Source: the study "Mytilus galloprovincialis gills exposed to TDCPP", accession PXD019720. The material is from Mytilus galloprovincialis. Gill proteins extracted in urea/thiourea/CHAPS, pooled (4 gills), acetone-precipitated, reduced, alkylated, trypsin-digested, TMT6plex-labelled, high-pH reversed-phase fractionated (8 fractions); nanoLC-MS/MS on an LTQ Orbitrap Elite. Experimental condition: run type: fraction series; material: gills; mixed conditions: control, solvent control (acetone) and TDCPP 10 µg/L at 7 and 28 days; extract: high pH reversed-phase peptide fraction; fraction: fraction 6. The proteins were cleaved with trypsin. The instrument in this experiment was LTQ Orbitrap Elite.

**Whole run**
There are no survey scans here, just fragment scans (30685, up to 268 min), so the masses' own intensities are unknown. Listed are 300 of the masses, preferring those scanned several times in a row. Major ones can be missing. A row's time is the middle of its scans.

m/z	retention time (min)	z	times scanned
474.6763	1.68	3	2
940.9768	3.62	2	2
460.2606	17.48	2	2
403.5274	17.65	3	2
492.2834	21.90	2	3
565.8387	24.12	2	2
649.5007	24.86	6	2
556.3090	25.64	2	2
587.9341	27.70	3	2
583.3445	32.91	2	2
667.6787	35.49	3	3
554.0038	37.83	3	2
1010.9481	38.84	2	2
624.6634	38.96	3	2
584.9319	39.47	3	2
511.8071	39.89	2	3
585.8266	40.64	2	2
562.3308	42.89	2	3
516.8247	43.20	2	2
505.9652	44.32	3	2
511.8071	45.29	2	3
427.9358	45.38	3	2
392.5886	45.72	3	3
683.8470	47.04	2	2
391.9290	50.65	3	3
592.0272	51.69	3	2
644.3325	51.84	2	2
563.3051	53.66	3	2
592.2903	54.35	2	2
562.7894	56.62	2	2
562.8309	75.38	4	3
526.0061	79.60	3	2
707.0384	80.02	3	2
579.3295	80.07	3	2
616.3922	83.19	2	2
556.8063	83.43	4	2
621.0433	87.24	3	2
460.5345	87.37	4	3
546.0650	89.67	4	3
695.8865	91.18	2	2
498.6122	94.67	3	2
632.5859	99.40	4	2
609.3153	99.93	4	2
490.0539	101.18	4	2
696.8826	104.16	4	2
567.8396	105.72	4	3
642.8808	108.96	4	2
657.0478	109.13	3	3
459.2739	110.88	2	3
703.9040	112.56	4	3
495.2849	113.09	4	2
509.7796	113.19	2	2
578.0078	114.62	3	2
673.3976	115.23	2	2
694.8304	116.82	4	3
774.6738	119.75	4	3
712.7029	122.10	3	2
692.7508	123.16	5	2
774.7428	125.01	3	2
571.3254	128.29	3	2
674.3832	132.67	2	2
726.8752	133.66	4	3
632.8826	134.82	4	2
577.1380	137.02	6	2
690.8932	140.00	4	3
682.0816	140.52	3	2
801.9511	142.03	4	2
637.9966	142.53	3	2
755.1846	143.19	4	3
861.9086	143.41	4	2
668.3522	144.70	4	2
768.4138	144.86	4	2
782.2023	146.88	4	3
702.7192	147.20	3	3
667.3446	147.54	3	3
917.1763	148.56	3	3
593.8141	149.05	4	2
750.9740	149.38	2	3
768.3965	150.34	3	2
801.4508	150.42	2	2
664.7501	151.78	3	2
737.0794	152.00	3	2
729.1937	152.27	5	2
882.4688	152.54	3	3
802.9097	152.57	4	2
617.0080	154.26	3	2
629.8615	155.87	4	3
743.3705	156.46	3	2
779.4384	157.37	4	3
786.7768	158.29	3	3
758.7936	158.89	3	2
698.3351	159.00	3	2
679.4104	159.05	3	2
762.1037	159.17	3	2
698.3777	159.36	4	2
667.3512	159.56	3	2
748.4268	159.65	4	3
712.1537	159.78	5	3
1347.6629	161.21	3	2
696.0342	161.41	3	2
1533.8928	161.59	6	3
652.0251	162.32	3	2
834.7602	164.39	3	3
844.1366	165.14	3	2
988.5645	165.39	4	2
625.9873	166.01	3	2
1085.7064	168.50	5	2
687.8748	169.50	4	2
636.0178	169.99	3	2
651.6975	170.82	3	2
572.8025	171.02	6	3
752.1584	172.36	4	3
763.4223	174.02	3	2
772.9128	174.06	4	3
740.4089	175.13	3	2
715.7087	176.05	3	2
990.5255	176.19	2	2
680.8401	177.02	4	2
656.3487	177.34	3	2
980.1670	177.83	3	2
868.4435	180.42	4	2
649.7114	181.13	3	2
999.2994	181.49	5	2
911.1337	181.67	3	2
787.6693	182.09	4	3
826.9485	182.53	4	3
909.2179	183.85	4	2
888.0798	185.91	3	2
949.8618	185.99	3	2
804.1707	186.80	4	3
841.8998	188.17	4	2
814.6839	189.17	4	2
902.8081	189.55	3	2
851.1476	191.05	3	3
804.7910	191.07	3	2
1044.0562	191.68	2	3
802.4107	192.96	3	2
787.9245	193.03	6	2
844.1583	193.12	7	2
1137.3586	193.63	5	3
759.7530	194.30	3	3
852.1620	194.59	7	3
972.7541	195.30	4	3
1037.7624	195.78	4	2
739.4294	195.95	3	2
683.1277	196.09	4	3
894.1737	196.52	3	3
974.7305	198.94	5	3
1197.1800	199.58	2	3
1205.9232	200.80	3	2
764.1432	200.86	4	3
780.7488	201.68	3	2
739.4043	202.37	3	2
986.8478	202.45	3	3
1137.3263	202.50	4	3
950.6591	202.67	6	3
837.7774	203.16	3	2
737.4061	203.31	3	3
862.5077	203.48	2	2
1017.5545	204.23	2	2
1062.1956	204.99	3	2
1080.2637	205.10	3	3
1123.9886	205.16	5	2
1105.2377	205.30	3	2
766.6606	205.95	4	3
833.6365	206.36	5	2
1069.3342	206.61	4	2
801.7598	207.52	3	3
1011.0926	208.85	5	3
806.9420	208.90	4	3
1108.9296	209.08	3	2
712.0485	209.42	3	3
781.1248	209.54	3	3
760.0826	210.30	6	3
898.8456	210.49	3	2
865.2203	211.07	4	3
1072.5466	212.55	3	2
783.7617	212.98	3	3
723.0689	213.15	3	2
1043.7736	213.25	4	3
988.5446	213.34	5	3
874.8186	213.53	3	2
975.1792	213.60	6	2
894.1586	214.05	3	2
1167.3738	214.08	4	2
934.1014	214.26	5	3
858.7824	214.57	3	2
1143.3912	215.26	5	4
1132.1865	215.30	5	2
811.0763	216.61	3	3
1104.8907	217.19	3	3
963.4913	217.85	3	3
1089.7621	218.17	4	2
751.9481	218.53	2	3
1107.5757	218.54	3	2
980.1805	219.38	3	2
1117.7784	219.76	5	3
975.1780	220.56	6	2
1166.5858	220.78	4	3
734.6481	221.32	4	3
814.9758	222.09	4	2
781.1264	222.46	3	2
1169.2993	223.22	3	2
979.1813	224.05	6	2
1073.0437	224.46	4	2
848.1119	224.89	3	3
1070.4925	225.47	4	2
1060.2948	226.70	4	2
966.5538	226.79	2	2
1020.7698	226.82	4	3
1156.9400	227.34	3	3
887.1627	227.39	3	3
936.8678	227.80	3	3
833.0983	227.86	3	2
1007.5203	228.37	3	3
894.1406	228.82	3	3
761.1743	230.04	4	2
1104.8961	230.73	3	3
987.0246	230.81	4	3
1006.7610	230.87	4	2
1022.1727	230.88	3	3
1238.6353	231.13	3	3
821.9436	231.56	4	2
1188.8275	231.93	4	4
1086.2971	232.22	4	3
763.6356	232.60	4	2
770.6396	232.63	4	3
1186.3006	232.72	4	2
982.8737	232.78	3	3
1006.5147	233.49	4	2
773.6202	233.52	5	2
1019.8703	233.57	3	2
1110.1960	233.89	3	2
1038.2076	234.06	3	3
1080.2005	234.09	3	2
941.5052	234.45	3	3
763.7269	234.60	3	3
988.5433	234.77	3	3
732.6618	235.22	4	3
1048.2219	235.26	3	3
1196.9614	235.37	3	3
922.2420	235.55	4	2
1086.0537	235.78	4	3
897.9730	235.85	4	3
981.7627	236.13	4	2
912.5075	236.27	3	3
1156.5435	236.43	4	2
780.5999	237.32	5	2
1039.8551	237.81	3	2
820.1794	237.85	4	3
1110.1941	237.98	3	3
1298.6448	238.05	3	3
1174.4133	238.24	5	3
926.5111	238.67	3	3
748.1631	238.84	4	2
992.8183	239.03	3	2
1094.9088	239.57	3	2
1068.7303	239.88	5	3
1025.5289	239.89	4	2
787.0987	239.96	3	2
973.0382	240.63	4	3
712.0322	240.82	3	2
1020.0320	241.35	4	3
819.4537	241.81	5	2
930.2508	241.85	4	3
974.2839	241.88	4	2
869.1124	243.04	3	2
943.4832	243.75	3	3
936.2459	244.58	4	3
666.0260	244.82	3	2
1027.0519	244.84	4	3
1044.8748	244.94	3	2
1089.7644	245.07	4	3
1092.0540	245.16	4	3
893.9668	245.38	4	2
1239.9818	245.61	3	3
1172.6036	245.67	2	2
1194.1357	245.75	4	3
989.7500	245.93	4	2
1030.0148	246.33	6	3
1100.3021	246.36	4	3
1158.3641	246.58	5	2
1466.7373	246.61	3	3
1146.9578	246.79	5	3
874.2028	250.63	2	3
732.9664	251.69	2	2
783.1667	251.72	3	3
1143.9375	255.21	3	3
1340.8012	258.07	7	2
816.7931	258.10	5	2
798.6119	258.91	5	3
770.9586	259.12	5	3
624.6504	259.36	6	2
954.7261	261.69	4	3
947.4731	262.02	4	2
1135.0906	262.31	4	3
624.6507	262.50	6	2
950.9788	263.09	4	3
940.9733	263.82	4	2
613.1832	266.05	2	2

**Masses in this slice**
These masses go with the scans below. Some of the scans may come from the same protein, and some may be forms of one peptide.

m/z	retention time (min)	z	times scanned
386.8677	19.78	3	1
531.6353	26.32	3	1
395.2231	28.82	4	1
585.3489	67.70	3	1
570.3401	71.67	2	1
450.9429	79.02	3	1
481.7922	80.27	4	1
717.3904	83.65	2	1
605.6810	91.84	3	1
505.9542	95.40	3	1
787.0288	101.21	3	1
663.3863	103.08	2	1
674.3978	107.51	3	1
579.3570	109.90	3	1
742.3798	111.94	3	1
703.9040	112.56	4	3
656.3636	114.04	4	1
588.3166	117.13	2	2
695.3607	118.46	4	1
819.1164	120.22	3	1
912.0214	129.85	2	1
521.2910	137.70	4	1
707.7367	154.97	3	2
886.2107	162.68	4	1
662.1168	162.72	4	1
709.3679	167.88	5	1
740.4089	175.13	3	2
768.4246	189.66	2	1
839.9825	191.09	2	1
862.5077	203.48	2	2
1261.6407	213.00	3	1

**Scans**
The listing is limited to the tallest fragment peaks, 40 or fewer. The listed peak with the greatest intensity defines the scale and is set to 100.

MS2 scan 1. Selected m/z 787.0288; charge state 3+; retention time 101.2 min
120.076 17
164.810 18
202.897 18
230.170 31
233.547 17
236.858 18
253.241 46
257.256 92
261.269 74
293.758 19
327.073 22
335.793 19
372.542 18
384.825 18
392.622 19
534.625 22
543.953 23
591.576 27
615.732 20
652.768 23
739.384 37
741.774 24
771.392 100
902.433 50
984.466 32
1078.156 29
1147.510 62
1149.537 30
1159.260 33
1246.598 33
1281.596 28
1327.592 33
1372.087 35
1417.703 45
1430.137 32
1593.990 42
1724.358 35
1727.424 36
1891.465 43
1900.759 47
Top hit: [TMT6plex]-GNQQGGMMGGPMGGMGGPPQQR - 0.60
Assigned peaks:
771.39	b6
1147.51	b10
902.43	b7
739.38	y7
984.47	y10
230.17	cleaved tag

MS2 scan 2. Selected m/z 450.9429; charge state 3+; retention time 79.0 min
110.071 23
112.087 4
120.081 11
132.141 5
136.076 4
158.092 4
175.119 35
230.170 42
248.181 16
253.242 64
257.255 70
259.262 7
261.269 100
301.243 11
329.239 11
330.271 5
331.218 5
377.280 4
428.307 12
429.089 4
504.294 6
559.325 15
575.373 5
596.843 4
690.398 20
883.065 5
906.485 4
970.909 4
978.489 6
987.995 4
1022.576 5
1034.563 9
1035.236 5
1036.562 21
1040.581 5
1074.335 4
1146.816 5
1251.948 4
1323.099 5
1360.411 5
Top hit: [TMT6plex]-VVFDK[TMT6plex]ER - 0.95
Assigned peaks:
230.17	cleaved tag
175.12	y1
690.40	b4
428.31	b2
120.08	immonium F
301.24	a1
329.24	b1
331.22	y3(2+)
1022.58	y6
575.37	b3
158.09	y1-17
906.49	y5-17
112.09	immonium R-17

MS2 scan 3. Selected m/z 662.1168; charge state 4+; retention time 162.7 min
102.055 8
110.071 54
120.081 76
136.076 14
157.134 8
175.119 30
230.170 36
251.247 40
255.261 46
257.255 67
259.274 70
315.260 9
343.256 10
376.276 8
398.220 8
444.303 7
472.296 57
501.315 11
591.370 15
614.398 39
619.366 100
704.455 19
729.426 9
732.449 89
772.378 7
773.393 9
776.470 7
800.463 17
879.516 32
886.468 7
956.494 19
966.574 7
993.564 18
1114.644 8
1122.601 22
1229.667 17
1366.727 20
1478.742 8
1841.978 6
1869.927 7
Top hit: [TMT6plex]-IEFLFNEHDNK[TMT6plex]ADIAAAIR - 0.99
Assigned peaks:
619.37	b3
732.45	b4
120.08	immonium F
472.30	b2
110.07	immonium H
614.40	y6
230.17	cleaved tag
879.52	b5
175.12	y1
1122.60	b7
704.46	a4
993.56	b6
800.46	y8
591.37	a3
501.32	y5
343.26	b1
729.43	y7
315.26	a1
102.06	immonium E
444.30	a2

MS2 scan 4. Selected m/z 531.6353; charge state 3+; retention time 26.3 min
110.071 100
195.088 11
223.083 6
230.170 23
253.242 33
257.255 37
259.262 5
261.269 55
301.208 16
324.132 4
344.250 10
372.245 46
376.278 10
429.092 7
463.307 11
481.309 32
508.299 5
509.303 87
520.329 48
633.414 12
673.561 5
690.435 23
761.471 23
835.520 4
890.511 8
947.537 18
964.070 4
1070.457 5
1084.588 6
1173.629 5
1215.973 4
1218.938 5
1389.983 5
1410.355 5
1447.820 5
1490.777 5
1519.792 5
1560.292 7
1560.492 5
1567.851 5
Top hit: [TMT6plex]-AAHHGEAGLGSK[TMT6plex] - 0.99
Assigned peaks:
110.07	immonium H
509.30	b3
520.33	y3
372.25	b2
481.31	a3
761.47	y6
230.17	cleaved tag
690.44	y5
947.54	y8
301.21	b1
633.41	y4
463.31	y2
195.09	int. HG
376.28	y1
344.25	a2
890.51	y7
1084.59	y9
324.13	int. HGE

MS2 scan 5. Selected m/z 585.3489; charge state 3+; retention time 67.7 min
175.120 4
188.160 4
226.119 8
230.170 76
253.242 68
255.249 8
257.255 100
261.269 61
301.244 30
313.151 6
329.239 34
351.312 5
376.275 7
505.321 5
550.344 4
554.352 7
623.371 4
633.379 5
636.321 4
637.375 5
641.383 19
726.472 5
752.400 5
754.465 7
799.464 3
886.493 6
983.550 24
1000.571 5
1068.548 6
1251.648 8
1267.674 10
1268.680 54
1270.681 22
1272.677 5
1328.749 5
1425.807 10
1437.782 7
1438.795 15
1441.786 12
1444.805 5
Top hit: [TMT6plex]-VPQSLPNRQEK[TMT6plex] - 0.99
Assigned peaks:
230.17	cleaved tag
329.24	b1
301.24	a1
983.55	y6-17
641.38	b4
1425.81	y10
376.28	y1
754.47	b5
554.35	b3
313.15	int. PQS
886.49	y5-17
1328.75	y9
633.38	y3
726.47	a5
505.32	y2
1000.57	y6
623.37	b4-18

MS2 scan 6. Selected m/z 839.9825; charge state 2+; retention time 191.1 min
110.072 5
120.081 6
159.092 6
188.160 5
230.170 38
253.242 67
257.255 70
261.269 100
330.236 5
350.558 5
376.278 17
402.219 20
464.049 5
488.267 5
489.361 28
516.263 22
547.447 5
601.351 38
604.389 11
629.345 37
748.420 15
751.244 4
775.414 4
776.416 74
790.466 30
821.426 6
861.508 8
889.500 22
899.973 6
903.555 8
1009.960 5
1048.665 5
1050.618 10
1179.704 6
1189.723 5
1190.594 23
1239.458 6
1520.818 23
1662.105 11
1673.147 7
Top hit: [TMT6plex]-GDNLFIWDIK[TMT6plex] - 0.99
Assigned peaks:
776.42	b5
230.17	cleaved tag
601.35	a4
629.35	b4
790.47	y4
489.36	y2
1190.59	b8
889.50	b6
516.26	b3
402.22	b2
376.28	y1
748.42	a5
604.39	y3
1050.62	y6
861.51	a6
903.56	y5
120.08	immonium F
159.09	immonium W
488.27	a3

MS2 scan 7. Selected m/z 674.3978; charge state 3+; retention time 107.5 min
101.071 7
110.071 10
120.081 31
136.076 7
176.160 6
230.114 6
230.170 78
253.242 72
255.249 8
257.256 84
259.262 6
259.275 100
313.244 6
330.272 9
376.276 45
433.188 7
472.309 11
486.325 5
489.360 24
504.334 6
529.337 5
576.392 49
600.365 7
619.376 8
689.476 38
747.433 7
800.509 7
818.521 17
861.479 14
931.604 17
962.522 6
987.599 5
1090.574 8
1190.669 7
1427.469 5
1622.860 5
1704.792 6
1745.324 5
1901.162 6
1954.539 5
Top hit: FNK[TMT6plex]QNTQLELSIK[TMT6plex] - 0.99
Assigned peaks:
230.17	cleaved tag
576.39	y3
376.28	y1
689.48	y4
120.08	immonium F
489.36	y2
818.52	y5
931.60	y6
861.48	b5
619.38	b3
101.07	immonium Q
800.51	y5-18
747.43	b4
600.37	int. NK[TMT6plex]Q
962.52	b6

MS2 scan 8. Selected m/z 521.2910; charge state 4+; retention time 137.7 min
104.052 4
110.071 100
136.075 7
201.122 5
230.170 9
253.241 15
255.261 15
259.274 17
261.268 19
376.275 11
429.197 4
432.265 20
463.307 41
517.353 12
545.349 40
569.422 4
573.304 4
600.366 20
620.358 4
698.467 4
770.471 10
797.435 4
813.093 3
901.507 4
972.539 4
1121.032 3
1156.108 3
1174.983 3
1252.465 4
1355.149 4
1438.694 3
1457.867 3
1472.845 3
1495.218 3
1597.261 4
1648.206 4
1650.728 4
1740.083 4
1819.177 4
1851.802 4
Top hit: [TMT6plex]-TTIHDLEAAMGLHSK[TMT6plex] - 0.99
Assigned peaks:
110.07	immonium H
463.31	y2
545.35	b3
600.37	y3
432.27	b2
517.35	a3
376.28	y1
770.47	y5
230.17	cleaved tag
104.05	immonium M
797.44	b5
972.54	y7
429.20	int. DLEA
901.51	y6

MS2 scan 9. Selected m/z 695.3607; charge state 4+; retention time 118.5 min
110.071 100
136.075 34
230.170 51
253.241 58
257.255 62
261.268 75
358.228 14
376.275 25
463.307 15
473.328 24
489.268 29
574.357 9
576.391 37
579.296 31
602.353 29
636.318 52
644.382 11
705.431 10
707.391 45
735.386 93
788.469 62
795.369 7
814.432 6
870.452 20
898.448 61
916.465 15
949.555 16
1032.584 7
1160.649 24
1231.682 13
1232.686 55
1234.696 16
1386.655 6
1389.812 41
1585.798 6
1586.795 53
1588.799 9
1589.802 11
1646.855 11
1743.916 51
Top hit: [TMT6plex]-YADGVYHPSGADRPNPFELSK[TMT6plex] - 0.99
Assigned peaks:
110.07	immonium H
735.39	b5
898.45	b6
636.32	b4
1743.92	y14
230.17	cleaved tag
707.39	y10-18(2+)
576.39	y3
136.08	immonium Y
579.30	b3
376.28	y1
1160.65	y8
870.45	a6
949.56	y6
463.31	y2
1646.86	y13
705.43	y4

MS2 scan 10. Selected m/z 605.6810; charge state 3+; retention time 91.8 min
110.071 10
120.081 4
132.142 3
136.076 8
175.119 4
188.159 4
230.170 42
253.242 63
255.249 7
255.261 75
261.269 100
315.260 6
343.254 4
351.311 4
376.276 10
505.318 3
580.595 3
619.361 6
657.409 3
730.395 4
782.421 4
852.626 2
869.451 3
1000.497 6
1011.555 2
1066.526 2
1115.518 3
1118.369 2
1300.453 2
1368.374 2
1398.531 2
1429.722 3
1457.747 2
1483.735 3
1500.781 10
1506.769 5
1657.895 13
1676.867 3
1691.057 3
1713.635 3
Top hit: [TMT6plex]-LK[TMT6plex]DMSYNEK[TMT6plex] - 0.90
Assigned peaks:
230.17	cleaved tag
376.28	y1
136.08	immonium Y
1000.50	y6
619.36	y3
315.26	a1
782.42	y4
343.25	b1
869.45	y5
1115.52	y7
505.32	y2

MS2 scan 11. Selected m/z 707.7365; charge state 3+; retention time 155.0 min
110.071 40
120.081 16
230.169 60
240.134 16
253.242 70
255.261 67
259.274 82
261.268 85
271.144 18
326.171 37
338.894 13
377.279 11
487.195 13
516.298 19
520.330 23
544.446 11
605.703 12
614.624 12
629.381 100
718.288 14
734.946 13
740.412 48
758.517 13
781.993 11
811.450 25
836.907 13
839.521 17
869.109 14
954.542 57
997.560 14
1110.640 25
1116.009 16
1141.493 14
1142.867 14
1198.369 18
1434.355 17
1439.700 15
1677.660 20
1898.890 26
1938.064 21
Top hit: [TMT6plex]-NATLPLDVGTVAGYSGK[TMT6plex] - 0.99
Assigned peaks:
629.38	b4
230.17	cleaved tag
954.54	b7
740.41	y5
326.17	int. PLD
811.45	y6
1110.64	b9
520.33	y3
516.30	b3
839.52	b6

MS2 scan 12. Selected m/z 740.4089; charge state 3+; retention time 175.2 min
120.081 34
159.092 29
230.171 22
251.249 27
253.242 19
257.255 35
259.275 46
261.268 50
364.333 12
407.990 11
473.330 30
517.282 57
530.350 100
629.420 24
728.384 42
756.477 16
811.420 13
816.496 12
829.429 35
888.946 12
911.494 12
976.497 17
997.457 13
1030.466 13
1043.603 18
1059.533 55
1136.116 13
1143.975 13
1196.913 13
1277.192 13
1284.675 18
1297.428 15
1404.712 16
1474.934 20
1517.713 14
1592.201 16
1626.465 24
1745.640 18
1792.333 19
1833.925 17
Top hit: [TMT6plex]-TADPNTFTVVEWVGPK[TMT6plex] - 0.99
Assigned peaks:
530.35	y3
517.28	b3
1059.53	b8-18
728.38	b5
829.43	b6
120.08	immonium F
473.33	y2
159.09	immonium W
629.42	y4
230.17	cleaved tag
1043.60	y7
976.50	b7
1404.71	b11
811.42	b6-18

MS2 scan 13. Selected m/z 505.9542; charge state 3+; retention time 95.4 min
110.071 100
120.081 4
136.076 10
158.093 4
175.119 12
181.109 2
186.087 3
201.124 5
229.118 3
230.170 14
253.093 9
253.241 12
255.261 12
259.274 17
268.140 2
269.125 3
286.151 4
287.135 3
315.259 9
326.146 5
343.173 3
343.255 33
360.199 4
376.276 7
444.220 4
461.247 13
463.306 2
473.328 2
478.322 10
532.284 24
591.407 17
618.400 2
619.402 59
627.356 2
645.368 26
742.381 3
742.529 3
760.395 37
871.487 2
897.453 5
Top hit: [TMT6plex]-LYIHDLATGQR - 0.99
Assigned peaks:
110.07	immonium H
619.40	b3
760.40	y7
343.26	b1
645.37	y6
532.28	y5
591.41	a3
230.17	cleaved tag
461.25	y4
175.12	y1
478.32	a2
136.08	immonium Y
253.09	int. HD
315.26	a1
897.45	y8
201.12	int. DL-28
158.09	y1-17
360.20	y3
444.22	y4-17
286.15	y2-17
742.38	y7-18
343.17	y3-17
186.09	int. GQ
229.12	int. DL
269.13	int. TGQ-18
287.14	int. TGQ
871.49	b5
627.36	y6-18

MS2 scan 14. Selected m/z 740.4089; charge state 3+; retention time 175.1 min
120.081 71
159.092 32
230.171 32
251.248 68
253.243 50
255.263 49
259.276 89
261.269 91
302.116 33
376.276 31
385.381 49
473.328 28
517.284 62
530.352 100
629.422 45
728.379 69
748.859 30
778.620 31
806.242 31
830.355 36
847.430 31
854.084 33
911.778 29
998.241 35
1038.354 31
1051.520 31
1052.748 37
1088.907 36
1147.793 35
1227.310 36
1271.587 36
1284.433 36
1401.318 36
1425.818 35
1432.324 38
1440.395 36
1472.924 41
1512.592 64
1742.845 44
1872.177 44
The same precursor as scan 12 and at about the same time. The peaks in common include that scan's b3, b5, y2, y3 and y4.
Top hit: [TMT6plex]-TADPNTFTVVEWVGPK[TMT6plex] - 0.90
Assigned peaks:
530.35	y3
120.08	immonium F
728.38	b5
517.28	b3
629.42	y4
230.17	cleaved tag
159.09	immonium W
376.28	y1
473.33	y2

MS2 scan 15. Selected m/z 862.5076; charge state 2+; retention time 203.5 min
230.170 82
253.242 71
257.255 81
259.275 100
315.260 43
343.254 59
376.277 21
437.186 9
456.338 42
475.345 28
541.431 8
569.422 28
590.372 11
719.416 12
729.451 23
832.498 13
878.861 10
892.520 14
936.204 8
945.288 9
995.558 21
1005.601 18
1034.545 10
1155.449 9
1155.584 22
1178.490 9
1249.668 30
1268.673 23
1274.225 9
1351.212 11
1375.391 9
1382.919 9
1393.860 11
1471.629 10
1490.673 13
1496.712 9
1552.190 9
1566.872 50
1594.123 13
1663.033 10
Top hit: [TMT6plex]-LILC[Carbamidomethyl]YLEDVK[TMT6plex] - 0.99
Assigned peaks:
230.17	cleaved tag
343.25	b1
315.26	a1
456.34	b2
1249.67	b8
475.35	y2
569.42	b3
1268.67	y8
729.45	b4
1155.58	y7
995.56	y6
376.28	y1
1005.60	b6
892.52	b5
832.50	y5
719.42	y4
590.37	y3
437.19	int. LC[Carbamidomethyl]Y
541.43	a3

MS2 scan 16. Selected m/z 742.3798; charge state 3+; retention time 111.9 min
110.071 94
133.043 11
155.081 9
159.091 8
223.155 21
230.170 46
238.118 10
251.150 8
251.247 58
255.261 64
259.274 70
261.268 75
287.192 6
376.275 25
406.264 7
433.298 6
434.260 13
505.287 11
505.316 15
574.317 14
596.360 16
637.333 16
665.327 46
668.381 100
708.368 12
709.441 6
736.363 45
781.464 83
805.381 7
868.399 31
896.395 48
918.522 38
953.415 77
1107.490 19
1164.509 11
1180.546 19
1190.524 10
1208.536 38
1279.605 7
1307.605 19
Top hit: [TMT6plex]-GFAC[Carbamidomethyl]AC[Carbamidomethyl]GPGTVHLYEK[TMT6plex] - 0.99
Assigned peaks:
668.38	y3
110.07	immonium H
781.46	y4
953.42	b7
896.40	b6
230.17	cleaved tag
665.33	b4
736.36	b5
1208.54	b10
918.52	y5
868.40	a6
376.28	y1
223.16	int. HL-28
1107.49	b9
1180.55	a10
1307.61	b11
637.33	a4
505.32	y2
434.26	b2
708.37	a5
133.04	immonium C(cam)
1190.52	b10-18
155.08	int. GP
251.15	int. HL
406.26	a2
1279.61	a11
287.19	b1

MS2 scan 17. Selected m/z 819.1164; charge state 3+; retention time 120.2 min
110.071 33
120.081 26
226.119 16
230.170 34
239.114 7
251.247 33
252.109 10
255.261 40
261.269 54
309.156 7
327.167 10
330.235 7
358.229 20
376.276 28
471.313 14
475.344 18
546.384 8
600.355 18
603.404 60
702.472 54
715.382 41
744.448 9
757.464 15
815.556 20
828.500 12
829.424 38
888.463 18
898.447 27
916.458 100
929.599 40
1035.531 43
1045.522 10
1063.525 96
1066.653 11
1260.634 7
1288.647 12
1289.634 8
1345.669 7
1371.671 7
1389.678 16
Top hit: [TMT6plex]-QLEDNSFPQTHNIVGAVK[TMT6plex] - 0.99
Assigned peaks:
916.46	b6
1063.53	b7
603.40	y4
702.47	y5
1035.53	a7
715.38	b4
929.60	y7
829.42	b5
230.17	cleaved tag
110.07	immonium H
376.28	y1
898.45	b6-18
120.08	immonium F
358.23	b1
815.56	y6
600.36	b3
888.46	a6
475.34	y2
226.12	int. PQ
1389.68	b10
471.31	b2
1288.65	b9
1066.65	y8
327.17	int. PQT
252.11	int. HN
1045.52	b7-18
546.38	y3
239.11	int. TH
309.16	int. PQT-18
1260.63	a9
1371.67	b10-18
330.24	a1

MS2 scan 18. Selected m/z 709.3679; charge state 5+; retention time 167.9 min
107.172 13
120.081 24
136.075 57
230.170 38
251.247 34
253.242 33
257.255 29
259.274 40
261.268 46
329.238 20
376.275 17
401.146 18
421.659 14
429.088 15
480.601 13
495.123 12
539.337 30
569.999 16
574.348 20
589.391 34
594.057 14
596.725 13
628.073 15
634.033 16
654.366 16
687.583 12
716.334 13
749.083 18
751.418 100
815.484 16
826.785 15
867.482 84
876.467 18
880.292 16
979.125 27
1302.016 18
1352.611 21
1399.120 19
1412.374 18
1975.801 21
Top hit: [TMT6plex]-VLFYDPDGNILDQYK[TMT6plex]NEN[Deamidated]GHPDYK[TMT6plex] - 0.60 / [TMT6plex]-VLFYDPDGN[Deamidated]ILDQYK[TMT6plex]NENGHPDYK[TMT6plex] - 0.10 / [TMT6plex]-VLFYDPDGNILDQYK[TMT6plex]N[Deamidated]ENGHPDYK[TMT6plex] - 0.10
Assigned peaks, assuming the first:
751.42	y4
867.48	b5
136.08	immonium Y
230.17	cleaved tag
589.39	b3
539.34	y2
120.08	immonium F
329.24	b1
376.28	y1
654.37	y3

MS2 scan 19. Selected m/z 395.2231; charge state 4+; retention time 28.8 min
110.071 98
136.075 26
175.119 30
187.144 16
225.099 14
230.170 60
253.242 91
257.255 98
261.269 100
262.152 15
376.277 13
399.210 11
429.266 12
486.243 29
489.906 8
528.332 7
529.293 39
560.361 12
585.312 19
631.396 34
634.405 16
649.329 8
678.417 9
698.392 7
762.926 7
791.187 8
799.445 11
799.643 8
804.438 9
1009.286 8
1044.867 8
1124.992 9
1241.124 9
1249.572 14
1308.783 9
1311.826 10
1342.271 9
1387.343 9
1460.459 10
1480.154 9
Top hit: [TMT6plex]-QGNHITLVSHSR - 0.99
Assigned peaks:
110.07	immonium H
230.17	cleaved tag
529.29	b3
175.12	y1
486.24	y4
585.31	y5
262.15	y2
799.45	y7
399.21	y3
649.33	b4-17
698.39	y6

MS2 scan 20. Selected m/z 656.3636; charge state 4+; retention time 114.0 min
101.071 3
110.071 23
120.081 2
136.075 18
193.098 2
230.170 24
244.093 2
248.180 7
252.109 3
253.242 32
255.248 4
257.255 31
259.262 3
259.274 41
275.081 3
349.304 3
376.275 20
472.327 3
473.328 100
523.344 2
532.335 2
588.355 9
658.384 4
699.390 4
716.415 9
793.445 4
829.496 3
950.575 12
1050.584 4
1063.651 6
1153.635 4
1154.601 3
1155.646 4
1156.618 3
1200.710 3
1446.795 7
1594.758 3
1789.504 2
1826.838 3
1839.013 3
Top hit: [TMT6plex]-FK[TMT6plex]TDLHNC[Carbamidomethyl]VGYIQDPK[TMT6plex] - 0.99
Assigned peaks:
473.33	y2
230.17	cleaved tag
110.07	immonium H
376.28	y1
136.08	immonium Y
950.58	b4
588.36	y3
716.42	y4
1063.65	b5
699.39	y4-17
829.50	y5
1200.71	b6
275.08	int. NC[Carbamidomethyl]
101.07	immonium Q
252.11	int. HN
244.09	int. QD
532.34	b5(2+)
120.08	immonium F

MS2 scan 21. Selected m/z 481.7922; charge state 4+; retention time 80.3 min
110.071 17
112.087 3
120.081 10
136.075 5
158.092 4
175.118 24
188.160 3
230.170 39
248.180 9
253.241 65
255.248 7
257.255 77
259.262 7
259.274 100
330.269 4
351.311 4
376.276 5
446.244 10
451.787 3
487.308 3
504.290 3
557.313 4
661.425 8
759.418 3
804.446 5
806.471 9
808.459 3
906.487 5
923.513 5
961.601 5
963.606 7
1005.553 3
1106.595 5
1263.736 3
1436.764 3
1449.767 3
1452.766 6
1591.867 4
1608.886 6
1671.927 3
Top hit: [TMT6plex]-TDK[TMT6plex]VVFDK[TMT6plex]ER - 0.99
Assigned peaks:
230.17	cleaved tag
175.12	y1
446.24	b2
120.08	immonium F
661.43	y3
906.49	y5-17
923.51	y5
158.09	y1-17
451.79	b4(2+)
759.42	y4-17
1263.74	b7
112.09	immonium R-17
1005.55	y6-17

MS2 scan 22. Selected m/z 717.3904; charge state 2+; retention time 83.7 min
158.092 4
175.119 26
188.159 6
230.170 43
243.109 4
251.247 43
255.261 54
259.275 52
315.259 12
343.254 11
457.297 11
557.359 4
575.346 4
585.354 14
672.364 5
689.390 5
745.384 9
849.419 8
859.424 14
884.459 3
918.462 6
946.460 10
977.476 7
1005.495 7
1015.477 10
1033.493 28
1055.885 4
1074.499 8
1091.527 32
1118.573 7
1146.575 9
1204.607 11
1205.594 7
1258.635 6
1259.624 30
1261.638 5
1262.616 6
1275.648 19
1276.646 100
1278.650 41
Top hit: [TMT6plex]-LNQC[Carbamidomethyl]NSSLIR - 0.99
Assigned peaks:
230.17	cleaved tag
1091.53	y9
1033.49	b7
175.12	y1
585.35	b3
859.42	b5
315.26	a1
343.25	b1
457.30	b2
946.46	b6
1015.48	b7-18
1146.58	b8
745.38	b4
1074.50	y9-17
849.42	y7
1005.50	a7
1118.57	a8
977.48	y8
918.46	a6
672.36	y6-17
689.39	y6
158.09	y1-17
575.35	y5
557.36	a3

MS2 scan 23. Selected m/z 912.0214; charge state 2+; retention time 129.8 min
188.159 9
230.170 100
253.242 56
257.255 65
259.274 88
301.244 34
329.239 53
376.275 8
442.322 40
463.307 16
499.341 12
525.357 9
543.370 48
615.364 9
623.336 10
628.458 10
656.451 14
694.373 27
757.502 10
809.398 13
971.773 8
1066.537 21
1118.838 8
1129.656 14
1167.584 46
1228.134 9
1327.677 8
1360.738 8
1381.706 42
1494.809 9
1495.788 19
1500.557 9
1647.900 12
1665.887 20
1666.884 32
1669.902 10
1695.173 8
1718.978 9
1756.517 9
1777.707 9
Top hit: [TMT6plex]-VITITGTVDAC[Carbamidomethyl]SK[TMT6plex] - 0.99
Assigned peaks:
230.17	cleaved tag
329.24	b1
543.37	b3
1167.58	y9
1381.71	y11
442.32	b2
301.24	a1
694.37	y4
1066.54	y8
463.31	y2
1129.66	b9
656.45	b4
809.40	y5
757.50	b5
623.34	y3
628.46	a4
525.36	b3-18
1494.81	y12
1360.74	b11
376.28	y1

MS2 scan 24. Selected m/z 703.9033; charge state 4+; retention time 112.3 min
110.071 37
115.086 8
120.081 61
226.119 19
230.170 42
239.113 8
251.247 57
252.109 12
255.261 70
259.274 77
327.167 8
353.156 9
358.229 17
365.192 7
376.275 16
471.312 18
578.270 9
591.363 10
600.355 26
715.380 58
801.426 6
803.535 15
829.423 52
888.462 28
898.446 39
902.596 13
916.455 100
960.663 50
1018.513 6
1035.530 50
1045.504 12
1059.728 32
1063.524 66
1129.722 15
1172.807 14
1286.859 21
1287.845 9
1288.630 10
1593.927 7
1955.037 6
Against scan 17, the neutral mass is about 357.26 Da heavier. Shared peaks include that scan's b2, b3, b4, b5, b6, b7, b9 and y1. Shifted by that mass: scan 17's y4 to 960.66 (y5 here), y5 to 1059.73 (y6 here), y6 to 1172.81 (y7 here), y7 to 1286.86 (y8 here).
Top hit: [TMT6plex]-QLEDNSFPQTHNIVGAVK[TMT6plex]K[TMT6plex] - 0.99
Assigned peaks:
916.46	b6
1063.52	b7
120.08	immonium F
715.38	b4
829.42	b5
960.66	y5
1035.53	a7
230.17	cleaved tag
898.45	b6-18
110.07	immonium H
1059.73	y6
888.46	a6
600.36	b3
1286.86	y8
226.12	int. PQ
471.31	b2
358.23	b1
376.28	y1
1172.81	y7
252.11	int. HN
1288.63	b9
578.27	int. PQTHN
353.16	int. THN
239.11	int. TH
327.17	int. PQT
365.19	int. HNI
801.43	a5

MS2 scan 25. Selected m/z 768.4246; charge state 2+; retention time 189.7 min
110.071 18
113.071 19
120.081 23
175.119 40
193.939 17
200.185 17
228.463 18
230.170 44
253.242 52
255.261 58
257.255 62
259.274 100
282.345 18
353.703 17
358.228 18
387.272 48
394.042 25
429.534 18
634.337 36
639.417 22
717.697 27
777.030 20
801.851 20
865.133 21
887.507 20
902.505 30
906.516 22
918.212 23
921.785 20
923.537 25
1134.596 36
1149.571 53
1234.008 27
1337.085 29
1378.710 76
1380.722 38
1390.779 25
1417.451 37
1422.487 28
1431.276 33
Top hit: [TMT6plex]-QFEWLTDVIR - 0.90
Assigned peaks:
1149.57	b7
387.27	y3
230.17	cleaved tag
175.12	y1
634.34	b3
902.51	y7
120.08	immonium F
358.23	b1

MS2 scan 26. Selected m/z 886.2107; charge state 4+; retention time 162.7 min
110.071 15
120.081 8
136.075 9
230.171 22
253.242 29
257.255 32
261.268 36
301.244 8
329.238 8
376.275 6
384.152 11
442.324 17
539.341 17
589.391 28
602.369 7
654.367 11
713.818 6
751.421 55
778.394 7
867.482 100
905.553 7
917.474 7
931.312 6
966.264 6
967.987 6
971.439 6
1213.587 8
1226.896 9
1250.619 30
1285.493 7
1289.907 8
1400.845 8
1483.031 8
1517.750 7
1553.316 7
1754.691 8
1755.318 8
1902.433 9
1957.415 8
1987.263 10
Top hit: [TMT6plex]-VLFYDPDGNILDQYK[TMT6plex]NENGHPDYK[TMT6plex] - 0.90
Assigned peaks:
867.48	b5
751.42	y4
1250.62	b9
589.39	b3
230.17	cleaved tag
442.32	b2
539.34	y2
110.07	immonium H
654.37	y3
384.15	int. PDGN
136.08	immonium Y
329.24	b1
120.08	immonium F
301.24	a1
376.28	y1

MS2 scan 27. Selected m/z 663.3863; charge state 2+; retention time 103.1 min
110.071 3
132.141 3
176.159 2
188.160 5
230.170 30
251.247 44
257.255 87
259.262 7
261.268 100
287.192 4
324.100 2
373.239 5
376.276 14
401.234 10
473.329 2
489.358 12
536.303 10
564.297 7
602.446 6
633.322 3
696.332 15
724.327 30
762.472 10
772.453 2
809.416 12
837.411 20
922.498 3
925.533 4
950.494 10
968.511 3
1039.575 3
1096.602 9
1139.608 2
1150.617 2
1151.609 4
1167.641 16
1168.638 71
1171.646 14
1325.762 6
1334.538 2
Top hit: [TMT6plex]-GNYC[Carbamidomethyl]ILK[TMT6plex] - 0.99
Assigned peaks:
724.33	b4
230.17	cleaved tag
837.41	b5
696.33	a4
376.28	y1
489.36	y2
809.42	a5
536.30	a3
762.47	y4
401.23	b2
950.49	b6
564.30	b3
602.45	y3
1325.76	precursor
373.24	a2
287.19	b1
925.53	y5
1039.58	y6
922.50	a6

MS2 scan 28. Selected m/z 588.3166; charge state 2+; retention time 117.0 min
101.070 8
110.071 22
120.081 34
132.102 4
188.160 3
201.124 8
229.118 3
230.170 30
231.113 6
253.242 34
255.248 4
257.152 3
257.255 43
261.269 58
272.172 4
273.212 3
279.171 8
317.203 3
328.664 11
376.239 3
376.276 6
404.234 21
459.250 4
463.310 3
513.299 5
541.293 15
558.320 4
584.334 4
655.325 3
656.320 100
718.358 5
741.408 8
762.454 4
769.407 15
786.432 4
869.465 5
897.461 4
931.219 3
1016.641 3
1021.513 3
Top hit: [TMT6plex]-SSHDLQFL - 0.99
Assigned peaks:
656.32	b4
120.08	immonium F
230.17	cleaved tag
110.07	immonium H
404.23	b2
541.29	b3
769.41	b5
328.66	b4(2+)
279.17	y2
101.07	immonium Q
201.12	int. DL-28
741.41	a5
513.30	a3
869.47	a6
897.46	b6
132.10	y1
317.20	b1
376.24	a2
229.12	int. DL

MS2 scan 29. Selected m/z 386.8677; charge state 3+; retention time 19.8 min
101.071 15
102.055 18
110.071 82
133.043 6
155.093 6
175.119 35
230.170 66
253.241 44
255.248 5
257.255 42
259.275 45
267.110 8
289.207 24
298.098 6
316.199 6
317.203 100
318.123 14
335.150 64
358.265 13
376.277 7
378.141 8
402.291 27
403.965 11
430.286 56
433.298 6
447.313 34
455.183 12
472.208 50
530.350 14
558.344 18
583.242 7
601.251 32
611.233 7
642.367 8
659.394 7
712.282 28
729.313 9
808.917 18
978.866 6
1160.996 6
Top hit: [TMT6plex]-SLQEHC[Carbamidomethyl]R - 0.99
Assigned peaks:
317.20	b1
110.07	immonium H
230.17	cleaved tag
335.15	y2
430.29	b2
472.21	y3
175.12	y1
601.25	y4
712.28	y5-17
402.29	a2
289.21	a1
102.06	immonium E
558.34	b3
101.07	immonium Q
318.12	y2-17
530.35	a3
455.18	y3-17
729.31	y5
267.11	int. EH
583.24	y4-18
133.04	immonium C(cam)
298.10	int. HC[Carbamidomethyl]

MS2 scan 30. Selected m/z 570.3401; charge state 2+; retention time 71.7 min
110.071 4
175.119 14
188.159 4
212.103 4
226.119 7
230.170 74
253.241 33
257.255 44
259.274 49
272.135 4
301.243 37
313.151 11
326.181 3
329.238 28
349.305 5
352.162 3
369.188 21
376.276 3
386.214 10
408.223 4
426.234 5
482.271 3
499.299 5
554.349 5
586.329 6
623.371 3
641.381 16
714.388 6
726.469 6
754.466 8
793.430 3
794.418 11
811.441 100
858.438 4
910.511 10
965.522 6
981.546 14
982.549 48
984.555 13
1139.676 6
Against scan 5, this peptide measures about 614.36 Da lighter. Recurring here: scan 5's b1, b3, b4 and b5. Shifted by that mass: that scan's y6 to 386.21 (y3 here), y9 to 714.39 (y6 here), y10 to 811.44 (y7 here).
Top hit: [TMT6plex]-VPQSLPNR - 0.99
Assigned peaks:
811.44	y7
230.17	cleaved tag
301.24	a1
329.24	b1
369.19	y3-17
641.38	b4
175.12	y1
313.15	int. PQS
794.42	y7-17
386.21	y3
754.47	b5
226.12	int. PQ
726.47	a5
714.39	y6
586.33	y5
1139.68	precursor
554.35	b3
499.30	y4
426.23	int. PQSL
272.14	y2-17
212.10	int. PN
623.37	b4-18
793.43	y7-18
482.27	y4-17

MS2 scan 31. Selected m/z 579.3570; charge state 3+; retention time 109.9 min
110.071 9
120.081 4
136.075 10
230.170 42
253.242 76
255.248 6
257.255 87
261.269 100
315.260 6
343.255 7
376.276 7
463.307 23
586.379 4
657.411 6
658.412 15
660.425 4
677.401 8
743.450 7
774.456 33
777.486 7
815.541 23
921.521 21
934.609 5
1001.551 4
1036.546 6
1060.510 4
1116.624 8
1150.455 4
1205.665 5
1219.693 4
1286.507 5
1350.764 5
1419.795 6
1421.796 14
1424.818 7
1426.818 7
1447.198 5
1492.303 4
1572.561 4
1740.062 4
Top hit: [TMT6plex]-LK[TMT6plex]DFPVDSK[TMT6plex] - 0.99
Assigned peaks:
230.17	cleaved tag
774.46	y5
815.54	b3
463.31	y2
921.52	y6
677.40	y4
376.28	y1
343.26	b1
315.26	a1
1036.55	y7
120.08	immonium F

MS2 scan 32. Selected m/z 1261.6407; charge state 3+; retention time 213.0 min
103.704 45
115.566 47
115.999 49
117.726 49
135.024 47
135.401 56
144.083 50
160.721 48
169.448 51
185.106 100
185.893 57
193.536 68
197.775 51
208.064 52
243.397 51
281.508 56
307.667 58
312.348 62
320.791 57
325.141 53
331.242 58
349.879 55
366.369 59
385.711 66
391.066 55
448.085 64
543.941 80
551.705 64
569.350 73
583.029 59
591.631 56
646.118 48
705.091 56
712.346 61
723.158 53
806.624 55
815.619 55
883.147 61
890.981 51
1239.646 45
Top hit: [TMT6plex]-LPEVNSQQNPQDDSEVAVSIIGHFYAMQPAIR - 0.50
Assigned peaks:
569.35	b3
1239.65	b9

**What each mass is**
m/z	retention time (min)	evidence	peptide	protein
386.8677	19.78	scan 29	[TMT6plex]-SLQEHC[Carbamidomethyl]R	Breakpoint cluster region protein (A0A8B6C7V8)
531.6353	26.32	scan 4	[TMT6plex]-AAHHGEAGLGSK[TMT6plex]	NAD(P)H oxidase (H2O2-forming) (A0A8B6GX76)
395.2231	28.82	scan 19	[TMT6plex]-QGNHITLVSHSR	Pyruvate dehydrogenase E1 component subunit beta (A0A8B6FHZ6)
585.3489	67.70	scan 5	[TMT6plex]-VPQSLPNRQEK[TMT6plex]	Uncharacterized protein (A0A8B6FME8)
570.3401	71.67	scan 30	[TMT6plex]-VPQSLPNR	Uncharacterized protein (A0A8B6FME8)
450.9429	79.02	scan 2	[TMT6plex]-VVFDK[TMT6plex]ER	NAD(P)H oxidase (H2O2-forming) (A0A8B6GX76)
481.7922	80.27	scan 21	[TMT6plex]-TDK[TMT6plex]VVFDK[TMT6plex]ER	NAD(P)H oxidase (H2O2-forming) (A0A8B6GX76)
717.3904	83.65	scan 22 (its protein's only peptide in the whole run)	[TMT6plex]-LNQC[Carbamidomethyl]NSSLIR	Lipoxygenase (A0A8B6H5J0) (rests on one peptide)
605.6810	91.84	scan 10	[TMT6plex]-LK[TMT6plex]DMSYNEK[TMT6plex]	EML-like second beta-propeller domain-containing protein (A0A8B6GWZ7)
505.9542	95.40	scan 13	[TMT6plex]-LYIHDLATGQR	Prolyl endopeptidase (A0A8B6BMG3)
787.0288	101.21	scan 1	[TMT6plex]-GNQQGGMMGGPMGGMGGPPQQR (uncertain)	Insulin-like growth factor 2 mRNA-binding protein 1 (A0A8B6DGX5), if the peptide is right
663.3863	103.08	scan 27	[TMT6plex]-GNYC[Carbamidomethyl]ILK[TMT6plex]	apelB
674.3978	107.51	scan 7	FNK[TMT6plex]QNTQLELSIK[TMT6plex]	EML-like second beta-propeller domain-containing protein (A0A8B6GWZ7)
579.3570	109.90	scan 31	[TMT6plex]-LK[TMT6plex]DFPVDSK[TMT6plex]	UBC core domain-containing protein (A0A8B6FGE9)
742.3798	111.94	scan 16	[TMT6plex]-GFAC[Carbamidomethyl]AC[Carbamidomethyl]GPGTVHLYEK[TMT6plex]	EML-like second beta-propeller domain-containing protein (A0A8B6GWZ7)
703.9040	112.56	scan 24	[TMT6plex]-QLEDNSFPQTHNIVGAVK[TMT6plex]K[TMT6plex]	Pyruvate dehydrogenase E1 component subunit beta (A0A8B6FHZ6)
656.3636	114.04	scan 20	[TMT6plex]-FK[TMT6plex]TDLHNC[Carbamidomethyl]VGYIQDPK[TMT6plex]	EML-like second beta-propeller domain-containing protein (A0A8B6GWZ7)
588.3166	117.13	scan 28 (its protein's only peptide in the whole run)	[TMT6plex]-SSHDLQFL	Calpain catalytic domain-containing protein (A0A8B6CDB4) (rests on one peptide)
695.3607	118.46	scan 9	[TMT6plex]-YADGVYHPSGADRPNPFELSK[TMT6plex]	NAD(P)H oxidase (H2O2-forming) (A0A8B6GX76)
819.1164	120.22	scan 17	[TMT6plex]-QLEDNSFPQTHNIVGAVK[TMT6plex]	Pyruvate dehydrogenase E1 component subunit beta (A0A8B6FHZ6)
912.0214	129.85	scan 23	[TMT6plex]-VITITGTVDAC[Carbamidomethyl]SK[TMT6plex]	Insulin-like growth factor 2 mRNA-binding protein 1 (A0A8B6DGX5)
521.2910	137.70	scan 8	[TMT6plex]-TTIHDLEAAMGLHSK[TMT6plex]	EML-like second beta-propeller domain-containing protein (A0A8B6GWZ7)
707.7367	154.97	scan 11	[TMT6plex]-NATLPLDVGTVAGYSGK[TMT6plex]	Prolyl endopeptidase (A0A8B6BMG3)
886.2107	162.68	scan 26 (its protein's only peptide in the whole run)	[TMT6plex]-VLFYDPDGNILDQYK[TMT6plex]NENGHPDYK[TMT6plex]	Thioredoxin domain-containing protein 12 (A0A8B6BXD2) (rests on one peptide)
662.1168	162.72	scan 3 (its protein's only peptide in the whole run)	[TMT6plex]-IEFLFNEHDNK[TMT6plex]ADIAAAIR	Collagen, type VI, alpha (A0A8B6EL31) (rests on one peptide)
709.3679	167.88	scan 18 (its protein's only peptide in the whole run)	[TMT6plex]-VLFYDPDGNILDQYK[TMT6plex]NEN[Deamidated]GHPDYK[TMT6plex] (uncertain)	Thioredoxin domain-containing protein 12 (A0A8B6BXD2) (rests on one peptide)
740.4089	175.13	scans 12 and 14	[TMT6plex]-TADPNTFTVVEWVGPK[TMT6plex]	NAD(P)H oxidase (H2O2-forming) (A0A8B6GX76)
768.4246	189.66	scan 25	[TMT6plex]-QFEWLTDVIR	NAD(P)H oxidase (H2O2-forming) (A0A8B6GX76)
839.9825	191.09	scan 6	[TMT6plex]-GDNLFIWDIK[TMT6plex]	UBC core domain-containing protein (A0A8B6FGE9)
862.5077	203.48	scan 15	[TMT6plex]-LILC[Carbamidomethyl]YLEDVK[TMT6plex]	Prolyl endopeptidase (A0A8B6BMG3)
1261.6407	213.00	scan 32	[TMT6plex]-LPEVNSQQNPQDDSEVAVSIIGHFYAMQPAIR (uncertain)	Insulin-like growth factor 2 mRNA-binding protein 1 (A0A8B6DGX5), if the peptide is right

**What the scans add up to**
- Scans 2, 4, 9, 12, 14, 21 and 25: 6 peptides of NAD(P)H oxidase (H2O2-forming) (MGAL_10B090349, A0A8B6GX76). These scans cover residues 57-89, 685-700, 705-714 and 1447-1456 of its 1571 residues.
- Scans 5 and 30: 2 peptides of Uncharacterized protein (MGAL_10B020945, A0A8B6FME8). These scans cover residues 276-286 of its 486 residues.
- Scans 6 and 31: 2 peptides of UBC core domain-containing protein (MGAL_10B035011, A0A8B6FGE9). These scans cover residues 197-215 of its 359 residues.
- Scans 7, 8, 10, 16 and 20: 5 peptides of EML-like second beta-propeller domain-containing protein (MGAL_10B092170B, A0A8B6GWZ7). These scans cover residues 323-338, 757-765, 1047-1059, 1089-1104 and 1191-1205 of its 1274 residues.
- Scans 11, 13 and 15: 3 peptides of Prolyl endopeptidase (MGAL_10B066831, A0A8B6BMG3). These scans cover residues 348-357 and 360-387 of its 708 residues.
- Scans 17, 19 and 24: 3 peptides of Pyruvate dehydrogenase E1 component subunit beta (MGAL_10B004524, A0A8B6FHZ6). These scans cover residues 235-246 and 339-357 of its 362 residues.